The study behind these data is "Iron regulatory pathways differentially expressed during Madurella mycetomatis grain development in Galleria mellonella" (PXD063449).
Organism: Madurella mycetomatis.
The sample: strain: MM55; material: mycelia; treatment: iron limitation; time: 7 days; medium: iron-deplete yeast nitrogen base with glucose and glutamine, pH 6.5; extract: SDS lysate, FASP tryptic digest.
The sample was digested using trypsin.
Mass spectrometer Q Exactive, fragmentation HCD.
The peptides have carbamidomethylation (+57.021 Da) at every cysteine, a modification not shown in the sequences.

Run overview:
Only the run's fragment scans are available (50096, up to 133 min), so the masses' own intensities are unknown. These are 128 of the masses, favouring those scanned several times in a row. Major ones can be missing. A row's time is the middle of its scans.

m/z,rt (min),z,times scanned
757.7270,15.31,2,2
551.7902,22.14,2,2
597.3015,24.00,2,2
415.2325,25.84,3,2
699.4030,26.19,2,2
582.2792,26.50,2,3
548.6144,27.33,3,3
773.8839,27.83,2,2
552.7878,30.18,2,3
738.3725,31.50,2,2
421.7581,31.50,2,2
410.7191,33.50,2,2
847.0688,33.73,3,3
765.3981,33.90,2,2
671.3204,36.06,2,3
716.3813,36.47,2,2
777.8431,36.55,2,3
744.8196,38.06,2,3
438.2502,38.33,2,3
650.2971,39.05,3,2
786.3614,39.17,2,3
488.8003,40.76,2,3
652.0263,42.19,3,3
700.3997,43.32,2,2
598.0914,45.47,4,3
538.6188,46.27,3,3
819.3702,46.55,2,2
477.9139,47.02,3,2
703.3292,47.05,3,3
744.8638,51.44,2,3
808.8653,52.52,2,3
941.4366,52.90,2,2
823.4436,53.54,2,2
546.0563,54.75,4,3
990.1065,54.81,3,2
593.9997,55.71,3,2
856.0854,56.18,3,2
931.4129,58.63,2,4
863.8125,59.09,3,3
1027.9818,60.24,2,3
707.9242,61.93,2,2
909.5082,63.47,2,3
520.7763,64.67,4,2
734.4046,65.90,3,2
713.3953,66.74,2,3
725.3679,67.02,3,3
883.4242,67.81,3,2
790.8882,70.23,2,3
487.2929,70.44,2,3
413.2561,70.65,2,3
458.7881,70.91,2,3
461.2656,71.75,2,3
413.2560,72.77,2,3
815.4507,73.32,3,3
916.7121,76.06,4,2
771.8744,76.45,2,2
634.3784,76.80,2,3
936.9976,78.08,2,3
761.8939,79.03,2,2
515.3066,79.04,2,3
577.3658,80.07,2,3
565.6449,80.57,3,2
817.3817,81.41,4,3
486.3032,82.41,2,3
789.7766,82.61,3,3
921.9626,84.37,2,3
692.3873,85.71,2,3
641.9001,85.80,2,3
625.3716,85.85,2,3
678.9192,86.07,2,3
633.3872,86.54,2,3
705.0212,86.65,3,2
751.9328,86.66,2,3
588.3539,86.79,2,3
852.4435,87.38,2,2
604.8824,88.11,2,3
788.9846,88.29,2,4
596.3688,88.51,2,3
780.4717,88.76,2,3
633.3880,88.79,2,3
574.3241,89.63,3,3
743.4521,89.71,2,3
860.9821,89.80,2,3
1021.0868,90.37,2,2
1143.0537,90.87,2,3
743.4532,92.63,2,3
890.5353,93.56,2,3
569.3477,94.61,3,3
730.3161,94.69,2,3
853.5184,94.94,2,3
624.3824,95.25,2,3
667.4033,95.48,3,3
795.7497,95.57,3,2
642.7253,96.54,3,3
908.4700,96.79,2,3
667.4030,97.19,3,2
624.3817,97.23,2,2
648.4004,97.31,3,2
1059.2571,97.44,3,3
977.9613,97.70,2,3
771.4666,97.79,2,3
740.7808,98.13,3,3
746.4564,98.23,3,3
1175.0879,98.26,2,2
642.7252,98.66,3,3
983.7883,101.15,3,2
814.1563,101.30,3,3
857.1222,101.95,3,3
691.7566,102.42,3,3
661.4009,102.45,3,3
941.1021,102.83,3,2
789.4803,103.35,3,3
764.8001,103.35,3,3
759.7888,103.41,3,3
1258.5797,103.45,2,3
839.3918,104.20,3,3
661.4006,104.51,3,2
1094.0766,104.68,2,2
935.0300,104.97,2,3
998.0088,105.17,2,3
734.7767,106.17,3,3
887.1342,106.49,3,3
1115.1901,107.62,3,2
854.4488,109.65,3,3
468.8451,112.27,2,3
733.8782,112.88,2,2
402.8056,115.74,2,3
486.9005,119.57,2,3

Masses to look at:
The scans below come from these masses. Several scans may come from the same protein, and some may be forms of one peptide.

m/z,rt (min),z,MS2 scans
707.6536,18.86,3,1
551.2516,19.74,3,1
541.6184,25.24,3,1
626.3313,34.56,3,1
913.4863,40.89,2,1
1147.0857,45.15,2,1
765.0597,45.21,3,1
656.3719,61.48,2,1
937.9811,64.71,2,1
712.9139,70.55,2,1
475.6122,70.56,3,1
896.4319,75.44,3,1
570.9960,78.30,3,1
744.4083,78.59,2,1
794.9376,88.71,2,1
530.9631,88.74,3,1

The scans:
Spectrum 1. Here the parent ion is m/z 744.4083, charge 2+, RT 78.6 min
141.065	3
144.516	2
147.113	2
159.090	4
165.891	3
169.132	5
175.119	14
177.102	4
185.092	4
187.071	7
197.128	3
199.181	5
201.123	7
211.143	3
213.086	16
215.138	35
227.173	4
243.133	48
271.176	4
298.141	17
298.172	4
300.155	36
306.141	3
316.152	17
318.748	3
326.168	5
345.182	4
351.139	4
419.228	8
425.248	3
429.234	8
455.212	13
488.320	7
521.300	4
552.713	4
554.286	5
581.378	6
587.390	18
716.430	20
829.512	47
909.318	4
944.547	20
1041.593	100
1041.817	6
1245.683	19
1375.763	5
Identified fragments: y1 at 175.119, internal-PD-CO at 185.092, internal-EG at 187.071, internal-II-CO at 199.181, internal-SI at 201.123, internal-PD at 213.086, a2 at 215.138, internal-II at 227.173, b2 at 243.133, y2-NH3 at 271.176, internal-EVS-H2O at 298.141, b3 at 300.155, internal-EVS at 316.152, internal-LEVS at 429.234, internal-PDLE at 455.212, y4 at 488.320, y9++ at 521.300, internal-PDLEV at 554.286, y5 at 587.390, y6 at 716.430, y7 at 829.512, y8 at 944.547, y9 at 1041.593, y11 at 1245.683
Proposed peptides:
1) LEGFPDLEVSIIR, probability 99%
Protein: PWWP domain-containing protein2 (MMYC01_200511, A0A175WH88)

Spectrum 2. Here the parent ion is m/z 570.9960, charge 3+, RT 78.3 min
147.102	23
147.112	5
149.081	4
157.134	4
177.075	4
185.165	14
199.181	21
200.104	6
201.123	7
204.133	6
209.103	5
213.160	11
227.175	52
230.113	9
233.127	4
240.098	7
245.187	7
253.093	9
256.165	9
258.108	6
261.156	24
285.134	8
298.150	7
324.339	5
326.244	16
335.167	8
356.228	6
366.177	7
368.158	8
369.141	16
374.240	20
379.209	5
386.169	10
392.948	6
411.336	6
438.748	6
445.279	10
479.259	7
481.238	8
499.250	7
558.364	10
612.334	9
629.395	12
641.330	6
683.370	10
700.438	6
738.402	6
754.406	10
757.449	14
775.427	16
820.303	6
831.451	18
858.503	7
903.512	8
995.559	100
Identified fragments: y1 at 147.112, internal-GAA at 200.104, y2 at 204.133, a2 at 230.113, b2-H2O at 240.098, internal-IAA at 256.165, b2 at 258.108, y3 at 261.156, y4-H2O at 356.228, b3-H2O at 368.158, b3-NH3 at 369.141, y4 at 374.240, b3 at 386.169, y5 at 445.279, b4-H2O at 481.238, b4 at 499.250, y6 at 558.364, b5 at 612.334, y7 at 629.395, b6 at 683.370, y8 at 700.438, b7 at 754.406, y9 at 757.449, y10 at 858.503
Proposed peptides:
1) QEQIIAAVTGAALAIGGK, probability 99%
Protein: Uncharacterized protein (MMYC01_204355, A0A175W5T7)

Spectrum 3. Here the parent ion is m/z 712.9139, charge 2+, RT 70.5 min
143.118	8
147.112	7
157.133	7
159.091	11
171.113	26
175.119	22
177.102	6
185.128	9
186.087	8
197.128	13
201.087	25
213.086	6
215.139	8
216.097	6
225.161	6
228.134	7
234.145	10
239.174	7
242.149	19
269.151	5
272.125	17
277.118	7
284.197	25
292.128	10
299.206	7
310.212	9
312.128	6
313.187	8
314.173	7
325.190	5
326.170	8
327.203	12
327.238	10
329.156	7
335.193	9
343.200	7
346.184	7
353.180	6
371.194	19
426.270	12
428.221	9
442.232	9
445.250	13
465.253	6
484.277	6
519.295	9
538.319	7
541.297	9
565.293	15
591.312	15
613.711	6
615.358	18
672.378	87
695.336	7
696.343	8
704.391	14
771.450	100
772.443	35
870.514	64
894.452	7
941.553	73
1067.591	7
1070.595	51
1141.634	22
Identified fragments: a2 at 143.118, internal-LA-CO at 157.133, b2 at 171.113, y1 at 175.119, internal-LA at 185.128, internal-AE at 201.087, internal-GGL at 228.134, internal-GLA at 242.149, internal-AEA at 272.125, b3 at 284.197, internal-VVGG at 313.187, internal-LAE at 314.173, internal-AVVG at 327.203, y3-NH3 at 329.156, y3 at 346.184, internal-GLAE at 371.194, y4-NH3 at 428.221, y4 at 445.250, b5 at 484.277, y6 at 615.358, y7 at 672.378, y8 at 771.450, y9 at 870.514, y10 at 941.553, y11 at 1070.595, y12 at 1141.634
Proposed peptides:
1) LGLAEAVVGGLVGNR, probability 99%
Protein: Uncharacterized protein (MMYC01_204355, A0A175W5T7)

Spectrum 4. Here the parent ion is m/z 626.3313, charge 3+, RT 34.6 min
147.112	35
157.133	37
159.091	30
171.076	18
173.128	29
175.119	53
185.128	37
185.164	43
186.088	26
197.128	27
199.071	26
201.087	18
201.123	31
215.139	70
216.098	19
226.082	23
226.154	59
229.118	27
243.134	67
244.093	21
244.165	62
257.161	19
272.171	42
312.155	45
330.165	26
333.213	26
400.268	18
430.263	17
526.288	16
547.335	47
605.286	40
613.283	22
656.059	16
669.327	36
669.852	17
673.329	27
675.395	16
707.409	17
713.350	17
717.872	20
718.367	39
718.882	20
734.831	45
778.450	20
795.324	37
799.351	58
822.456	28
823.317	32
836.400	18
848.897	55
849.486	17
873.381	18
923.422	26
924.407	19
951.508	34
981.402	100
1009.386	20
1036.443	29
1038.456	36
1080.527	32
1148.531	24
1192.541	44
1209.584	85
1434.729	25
Identified fragments: y1 at 175.119, a2 at 215.139, b2 at 243.134, y2 at 272.171, b3-H2O at 312.155, b3 at 330.165, y3 at 400.268, y4 at 547.335, internal-PKEEE at 613.283, y5 at 675.395, y11++ at 717.872, y6 at 822.456, y7 at 951.508, y8 at 1080.527, y9-NH3 at 1192.541, y9 at 1209.584, y11 at 1434.729
Proposed peptides:
1) LESIPKEEEFQFKPR, probability 99%
Protein: PWWP domain-containing protein2 (MMYC01_200511, A0A175WH88)

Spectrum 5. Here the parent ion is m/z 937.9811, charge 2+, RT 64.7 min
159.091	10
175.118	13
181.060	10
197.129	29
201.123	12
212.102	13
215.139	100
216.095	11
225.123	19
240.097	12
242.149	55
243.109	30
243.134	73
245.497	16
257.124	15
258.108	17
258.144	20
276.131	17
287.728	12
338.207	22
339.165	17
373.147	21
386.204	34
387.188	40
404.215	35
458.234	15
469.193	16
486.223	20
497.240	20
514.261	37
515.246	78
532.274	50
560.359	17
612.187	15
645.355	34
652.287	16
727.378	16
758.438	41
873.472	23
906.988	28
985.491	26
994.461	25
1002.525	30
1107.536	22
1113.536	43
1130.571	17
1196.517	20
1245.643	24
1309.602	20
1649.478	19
Identified fragments: a2 at 215.139, b2-H2O at 225.123, internal-QE-H2O at 240.097, internal-LQ at 242.149, internal-QN at 243.109, b2 at 243.134, internal-QQ at 257.124, internal-QE at 258.108, y2-H2O at 258.144, b3-H2O at 338.207, y3-H2O at 386.204, y3-NH3 at 387.188, y3 at 404.215, internal-QEDL at 486.223, y4-H2O at 514.261, y4-NH3 at 515.246, y4 at 532.274, y5 at 645.355, b6-H2O at 727.378, y6 at 758.438, y7 at 873.472, y8-NH3 at 985.491, y8 at 1002.525, y9-NH3 at 1113.536, y9 at 1130.571
Proposed peptides:
1) ELLQNFQEDLIQQEK, probability 99%
Protein: PWWP domain-containing protein2 (MMYC01_200511, A0A175WH88)

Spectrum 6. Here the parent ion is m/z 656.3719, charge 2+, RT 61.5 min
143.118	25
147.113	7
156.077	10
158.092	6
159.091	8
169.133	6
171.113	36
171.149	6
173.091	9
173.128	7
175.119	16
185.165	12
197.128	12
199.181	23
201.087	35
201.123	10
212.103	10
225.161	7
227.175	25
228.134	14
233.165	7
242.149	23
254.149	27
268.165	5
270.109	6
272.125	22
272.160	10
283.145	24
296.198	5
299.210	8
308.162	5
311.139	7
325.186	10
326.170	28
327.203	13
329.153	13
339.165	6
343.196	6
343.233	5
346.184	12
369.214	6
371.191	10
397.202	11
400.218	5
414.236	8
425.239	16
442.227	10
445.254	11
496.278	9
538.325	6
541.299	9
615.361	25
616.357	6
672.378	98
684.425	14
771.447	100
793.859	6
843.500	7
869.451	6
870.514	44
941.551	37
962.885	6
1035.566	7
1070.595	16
Against scan 3, this peptide measures about 113.08 Da lighter. Shared peaks include scan 3's y3, y4, y6, y7, y8, y9, y10 and y11. Moved by the same mass: that scan's b3 to 171.113 (b2 here), b5 to 371.191 (b4 here).
Identified fragments: a2 at 143.118, y1-NH3 at 158.092, b2 at 171.113, internal-AE-CO at 173.091, y1 at 175.119, internal-AE at 201.087, internal-GGL at 228.134, b3 at 242.149, internal-AEA at 272.125, internal-AVVG at 327.203, y3-NH3 at 329.153, a4 at 343.196, y3 at 346.184, b4 at 371.191, a5 at 414.236, b5 at 442.227, y4 at 445.254, b6 at 541.299, y6 at 615.361, y7 at 672.378, y8 at 771.447, y9 at 870.514, y10 at 941.551, y11 at 1070.595
Proposed peptides:
1) GLAEAVVGGLVGNR, probability 99%
Protein: Uncharacterized protein (MMYC01_204355, A0A175W5T7)

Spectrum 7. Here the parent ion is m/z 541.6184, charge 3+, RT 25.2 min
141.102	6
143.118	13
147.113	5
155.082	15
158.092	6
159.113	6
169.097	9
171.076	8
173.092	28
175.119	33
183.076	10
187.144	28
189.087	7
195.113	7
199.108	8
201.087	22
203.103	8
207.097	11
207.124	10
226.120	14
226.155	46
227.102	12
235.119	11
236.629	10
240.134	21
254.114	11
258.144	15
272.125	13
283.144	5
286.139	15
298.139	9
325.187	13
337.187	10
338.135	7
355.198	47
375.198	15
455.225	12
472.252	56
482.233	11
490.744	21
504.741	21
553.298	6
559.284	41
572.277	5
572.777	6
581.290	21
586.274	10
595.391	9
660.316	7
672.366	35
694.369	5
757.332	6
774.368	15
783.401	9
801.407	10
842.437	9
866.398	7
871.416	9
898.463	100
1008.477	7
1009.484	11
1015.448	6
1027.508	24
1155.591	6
Identified fragments: internal-PA-CO at 141.102, y1-NH3 at 158.092, internal-PA at 169.097, a2 at 173.092, y1 at 175.119, b2-H2O at 183.076, internal-EP-CO at 199.108, b2 at 201.087, internal-PK at 226.155, internal-EP at 227.102, y4++ at 236.629, internal-KE-H2O at 240.134, b3-H2O at 254.114, internal-KE at 258.144, b3 at 272.125, internal-PAE at 298.139, internal-PKE-H2O at 337.187, internal-PKE at 355.198, y3 at 375.198, y4-NH3 at 455.225, y4 at 472.252, y5 at 559.284, internal-PKEPE at 581.290, y6 at 672.366, y7-H2O at 783.401, y7 at 801.407, y8 at 898.463, y9 at 1027.508, y10 at 1155.591
Proposed peptides:
1) EAAVPKEPELSPAER, probability 99%
Protein: PWWP domain-containing protein2 (MMYC01_200511, A0A175WH88)

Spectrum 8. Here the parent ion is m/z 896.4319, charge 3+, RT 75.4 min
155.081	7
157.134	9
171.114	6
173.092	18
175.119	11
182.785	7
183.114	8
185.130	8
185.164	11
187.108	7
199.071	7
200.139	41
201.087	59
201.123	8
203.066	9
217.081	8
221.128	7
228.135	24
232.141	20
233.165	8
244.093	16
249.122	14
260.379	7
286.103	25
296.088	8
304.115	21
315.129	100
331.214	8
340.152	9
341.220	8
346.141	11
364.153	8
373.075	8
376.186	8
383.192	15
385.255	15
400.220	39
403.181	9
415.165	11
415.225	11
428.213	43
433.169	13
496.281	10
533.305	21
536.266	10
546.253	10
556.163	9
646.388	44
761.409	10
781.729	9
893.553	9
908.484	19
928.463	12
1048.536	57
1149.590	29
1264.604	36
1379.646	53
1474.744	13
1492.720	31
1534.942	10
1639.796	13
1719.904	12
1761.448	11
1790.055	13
Identified fragments: none made
Proposed peptides: not identified

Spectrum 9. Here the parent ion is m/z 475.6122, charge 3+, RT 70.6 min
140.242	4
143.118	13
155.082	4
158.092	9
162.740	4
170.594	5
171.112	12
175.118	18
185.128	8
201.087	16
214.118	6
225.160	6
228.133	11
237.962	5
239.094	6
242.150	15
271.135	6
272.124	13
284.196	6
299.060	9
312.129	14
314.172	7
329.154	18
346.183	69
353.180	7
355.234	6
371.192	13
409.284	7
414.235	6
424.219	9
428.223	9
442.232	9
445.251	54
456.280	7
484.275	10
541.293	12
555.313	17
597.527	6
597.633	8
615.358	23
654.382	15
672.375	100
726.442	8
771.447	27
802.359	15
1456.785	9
Same neutral mass as scan 3, in a different charge state and at about the same time. The peaks in common include scan 3's b3, b5, y1, y3, y4, y6, y7 and y8.
Identified fragments: a2 at 143.118, y1-NH3 at 158.092, b2 at 171.112, y1 at 175.118, internal-LA at 185.128, internal-AE at 201.087, internal-VGG at 214.118, internal-GGL at 228.133, internal-GLA at 242.150, internal-AEA at 272.124, b3 at 284.196, internal-LAE at 314.172, y3-NH3 at 329.154, y3 at 346.183, b4 at 355.234, internal-GLAE at 371.192, y4-NH3 at 428.223, y4 at 445.251, a5 at 456.280, b5 at 484.275, b6 at 555.313, y6 at 615.358, b7 at 654.382, y7 at 672.375, y8 at 771.447
Proposed peptides:
1) LGLAEAVVGGLVGNR, probability 99%
Protein: Uncharacterized protein (MMYC01_204355, A0A175W5T7)

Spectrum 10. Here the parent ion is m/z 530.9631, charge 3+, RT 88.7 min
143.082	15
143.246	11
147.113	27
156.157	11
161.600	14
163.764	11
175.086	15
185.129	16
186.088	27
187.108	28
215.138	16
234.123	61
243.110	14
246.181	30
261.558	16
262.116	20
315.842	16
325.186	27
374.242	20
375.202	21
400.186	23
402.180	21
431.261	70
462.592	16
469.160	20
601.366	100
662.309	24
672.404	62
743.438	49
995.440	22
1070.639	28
Identified fragments: internal-AA at 143.082, y1 at 147.113, internal-AL at 185.129, internal-GGA at 186.088, a2 at 234.123, y2 at 246.181, b2 at 262.116, y4 at 374.242, b3 at 375.202, y5 at 431.261, y7 at 601.366, b6 at 662.309, y8 at 672.404, y9 at 743.438
Proposed peptides:
1) NFLESALAAAGLGGAVK selected as M+2, probability 99%
Protein: Uncharacterized protein (MMYC01_204355, A0A175W5T7)

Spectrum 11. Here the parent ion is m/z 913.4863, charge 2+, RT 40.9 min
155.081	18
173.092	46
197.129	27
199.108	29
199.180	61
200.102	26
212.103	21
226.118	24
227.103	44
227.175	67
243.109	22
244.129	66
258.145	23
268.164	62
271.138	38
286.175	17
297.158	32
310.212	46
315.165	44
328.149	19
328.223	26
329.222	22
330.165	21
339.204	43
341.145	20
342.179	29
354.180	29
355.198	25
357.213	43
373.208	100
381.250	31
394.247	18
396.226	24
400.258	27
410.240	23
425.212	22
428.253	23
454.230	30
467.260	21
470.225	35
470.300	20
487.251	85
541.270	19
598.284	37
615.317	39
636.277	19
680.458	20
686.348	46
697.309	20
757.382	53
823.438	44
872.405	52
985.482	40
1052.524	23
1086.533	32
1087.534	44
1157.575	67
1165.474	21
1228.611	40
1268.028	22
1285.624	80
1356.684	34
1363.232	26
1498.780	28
Identified fragments: internal-TA-H2O at 155.081, internal-TA at 173.092, internal-PE-CO at 199.108, a2 at 199.180, internal-AQ at 200.102, internal-NP at 212.103, internal-TAA-H2O at 226.118, internal-PE at 227.103, b2 at 227.175, internal-QN at 243.109, internal-TAA at 244.129, y2-H2O at 258.145, internal-LTA-H2O at 268.164, internal-AAQ at 271.138, internal-LTA at 286.175, b3-H2O at 310.212, internal-TAAA at 315.165, b3 at 328.223, internal-TLD at 330.165, internal-NPE at 341.145, y3-H2O at 355.198, internal-LTAA at 357.213, y3 at 373.208, b4-H2O at 381.250, y4-NH3 at 470.225, b5 at 470.300, y4 at 487.251, y5-NH3 at 598.284, y5 at 615.317, y6 at 686.348, y7 at 757.382, y8 at 872.405, y9 at 985.482, y10 at 1086.533, y11 at 1157.575, y12 at 1228.611, y13 at 1285.624, y14 at 1356.684
Proposed peptides:
1) ILTAAAGAATLDAAQNPEK, probability 99%
Protein: Uncharacterized protein (MMYC01_204355, A0A175W5T7)

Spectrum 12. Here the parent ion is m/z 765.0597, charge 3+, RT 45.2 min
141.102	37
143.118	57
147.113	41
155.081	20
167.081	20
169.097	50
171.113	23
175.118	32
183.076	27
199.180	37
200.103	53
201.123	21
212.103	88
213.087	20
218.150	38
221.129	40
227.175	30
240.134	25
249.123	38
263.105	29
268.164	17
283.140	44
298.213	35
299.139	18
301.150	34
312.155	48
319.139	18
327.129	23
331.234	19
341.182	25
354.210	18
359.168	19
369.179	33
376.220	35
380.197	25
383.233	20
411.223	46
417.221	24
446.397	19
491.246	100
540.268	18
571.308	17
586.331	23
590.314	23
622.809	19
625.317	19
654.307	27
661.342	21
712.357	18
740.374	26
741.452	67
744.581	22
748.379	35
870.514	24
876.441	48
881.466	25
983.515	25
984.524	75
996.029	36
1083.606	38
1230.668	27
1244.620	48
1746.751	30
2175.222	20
Identified fragments: y1 at 147.113, a2 at 199.180, y2-NH3 at 201.123, y2 at 218.150, b2 at 227.175, internal-APA at 240.134, internal-NPA at 283.140, b3 at 298.213, internal-PAAE at 369.179, y4 at 376.220, y5 at 491.246, y6 at 590.314, y14++ at 622.809, y7 at 661.342, y8 at 748.379, y10 at 876.441, b9 at 881.466, y14 at 1244.620
Proposed peptides:
1) LLAVDGTPNPAPAAEGASAVN[Deamidated]GTAK, probability 99%
Protein: PWWP domain-containing protein2 (MMYC01_200511, A0A175WH88)

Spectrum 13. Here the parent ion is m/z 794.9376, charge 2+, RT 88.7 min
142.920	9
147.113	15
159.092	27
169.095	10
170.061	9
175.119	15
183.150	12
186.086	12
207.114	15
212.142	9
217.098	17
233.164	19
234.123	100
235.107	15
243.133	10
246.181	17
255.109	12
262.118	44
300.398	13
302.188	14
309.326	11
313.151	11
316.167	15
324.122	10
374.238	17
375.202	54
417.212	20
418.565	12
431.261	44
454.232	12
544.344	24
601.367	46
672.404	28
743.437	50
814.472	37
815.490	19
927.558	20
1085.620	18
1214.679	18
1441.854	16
Identified fragments: y1 at 147.113, internal-GGA at 186.086, a2 at 234.123, internal-LE at 243.133, y2 at 246.181, b2 at 262.118, y4 at 374.238, b3 at 375.202, y5 at 431.261, y6 at 544.344, y7 at 601.367, y8 at 672.404, y9 at 743.437, y10 at 814.472, y11 at 927.558, y13 at 1085.620, y14 at 1214.679
Proposed peptides:
1) NFLESALAAAGLGGAVK, probability 99%
Protein: Uncharacterized protein (MMYC01_204355, A0A175W5T7)

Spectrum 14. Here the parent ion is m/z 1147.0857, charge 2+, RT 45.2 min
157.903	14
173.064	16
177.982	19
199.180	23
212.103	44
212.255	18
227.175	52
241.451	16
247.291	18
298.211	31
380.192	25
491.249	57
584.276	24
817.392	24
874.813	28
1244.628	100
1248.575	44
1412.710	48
Same neutral mass as scan 12, in a different charge state and at about the same time. Recurring here: that scan's b2, b3, y5 and y14.
Identified fragments: a2 at 199.180, internal-PN at 212.103, b2 at 227.175, b3 at 298.211, y5 at 491.249, y14 at 1244.628, y16 at 1412.710
Proposed peptides:
1) LLAVDGTPNPAPAAEGASAVN[Deamidated]GTAK, probability 50%
Protein: PWWP domain-containing protein2 (MMYC01_200511, A0A175WH88), if the peptide is right

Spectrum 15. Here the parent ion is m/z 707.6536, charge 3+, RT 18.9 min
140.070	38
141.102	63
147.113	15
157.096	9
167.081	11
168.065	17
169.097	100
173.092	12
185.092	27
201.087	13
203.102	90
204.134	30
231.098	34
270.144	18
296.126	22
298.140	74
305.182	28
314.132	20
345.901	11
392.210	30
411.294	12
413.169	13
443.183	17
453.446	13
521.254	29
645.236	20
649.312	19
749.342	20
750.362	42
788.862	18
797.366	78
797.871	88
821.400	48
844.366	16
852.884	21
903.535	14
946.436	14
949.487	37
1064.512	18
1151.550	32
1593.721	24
Identified fragments: internal-PA-CO at 141.102, y1 at 147.113, internal-PS-CO at 157.096, internal-PS-H2O at 167.081, internal-PA at 169.097, internal-AT at 173.092, internal-PS at 185.092, internal-AE at 201.087, a2 at 203.102, y2 at 204.134, b2 at 231.098, internal-EPS-H2O at 296.126, internal-EPA at 298.140, y3 at 305.182, internal-EPS at 314.132, y4 at 392.210, y5 at 521.254, internal-PSEESD at 645.236, y6 at 649.312, y7 at 750.362, y15-NH3++ at 788.862, y15++ at 797.366, y15++ 13C at 797.871, y8 at 821.400, y16-H2O++ at 852.884, y9 at 949.487, y10 at 1064.512, y11 at 1151.550, y15 at 1593.721
Proposed peptides:
1) TEPAEPSEESDKATQESTGK, probability 99%
Protein: PWWP domain-containing protein2 (MMYC01_200511, A0A175WH88)

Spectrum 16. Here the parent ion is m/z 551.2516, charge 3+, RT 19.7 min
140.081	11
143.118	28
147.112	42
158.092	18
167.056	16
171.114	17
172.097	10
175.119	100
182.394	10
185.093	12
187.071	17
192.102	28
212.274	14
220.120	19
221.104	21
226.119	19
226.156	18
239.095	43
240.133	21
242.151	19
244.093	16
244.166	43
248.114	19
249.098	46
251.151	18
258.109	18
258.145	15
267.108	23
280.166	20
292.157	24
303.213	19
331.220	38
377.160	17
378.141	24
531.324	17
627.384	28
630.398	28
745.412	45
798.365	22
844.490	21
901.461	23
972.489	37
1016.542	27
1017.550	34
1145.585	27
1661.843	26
Identified fragments: a2 at 143.118, y1-NH3 at 158.092, b2 at 171.114, y1 at 175.119, y4++ at 292.157, y2 at 331.220
Proposed peptides:
1) IGIGNGPDDDDHDRR, probability 55%
Protein: Uncharacterized protein (MMYC01_204355, A0A175W5T7), if the peptide is right

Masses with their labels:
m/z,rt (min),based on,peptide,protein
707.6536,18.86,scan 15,TEPAEPSEESDKATQESTGK,PWWP domain-containing protein2 (A0A175WH88)
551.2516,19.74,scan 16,IGIGNGPDDDDHDRR (uncertain),"Uncharacterized protein (A0A175W5T7), if the peptide is right"
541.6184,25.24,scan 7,EAAVPKEPELSPAER,PWWP domain-containing protein2 (A0A175WH88)
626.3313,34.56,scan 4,LESIPKEEEFQFKPR,PWWP domain-containing protein2 (A0A175WH88)
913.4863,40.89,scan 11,ILTAAAGAATLDAAQNPEK,Uncharacterized protein (A0A175W5T7)
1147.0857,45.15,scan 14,LLAVDGTPNPAPAAEGASAVN[Deamidated]GTAK (uncertain),"PWWP domain-containing protein2 (A0A175WH88), if the peptide is right"
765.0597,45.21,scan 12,LLAVDGTPNPAPAAEGASAVN[Deamidated]GTAK,PWWP domain-containing protein2 (A0A175WH88)
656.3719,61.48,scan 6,GLAEAVVGGLVGNR,Uncharacterized protein (A0A175W5T7)
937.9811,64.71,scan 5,ELLQNFQEDLIQQEK,PWWP domain-containing protein2 (A0A175WH88)
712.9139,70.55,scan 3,LGLAEAVVGGLVGNR,Uncharacterized protein (A0A175W5T7)
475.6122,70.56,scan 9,LGLAEAVVGGLVGNR,Uncharacterized protein (A0A175W5T7)
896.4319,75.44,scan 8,unknown,-
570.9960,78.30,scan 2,QEQIIAAVTGAALAIGGK,Uncharacterized protein (A0A175W5T7)
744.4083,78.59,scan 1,LEGFPDLEVSIIR,PWWP domain-containing protein2 (A0A175WH88)
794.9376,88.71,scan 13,NFLESALAAAGLGGAVK,Uncharacterized protein (A0A175W5T7)
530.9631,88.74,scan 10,NFLESALAAAGLGGAVK selected as M+2,Uncharacterized protein (A0A175W5T7)

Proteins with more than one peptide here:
- Scans 1, 4, 5, 7, 12 and 15: 6 peptides of PWWP domain-containing protein2 (MMYC01_200511, A0A175WH88). These scans cover residues 52-71, 273-287, 394-408, 449-461, 475-489 and 500-524 of its 596 residues. Scan 14 may belong here too.
- Scans 2, 3, 6, 9, 10, 11 and 13: 5 peptides of Uncharacterized protein (MMYC01_204355, A0A175W5T7). These scans cover residues 134-151, 219-235, 316-334 and 339-353 of its 701 residues. Scan 16 may belong here too.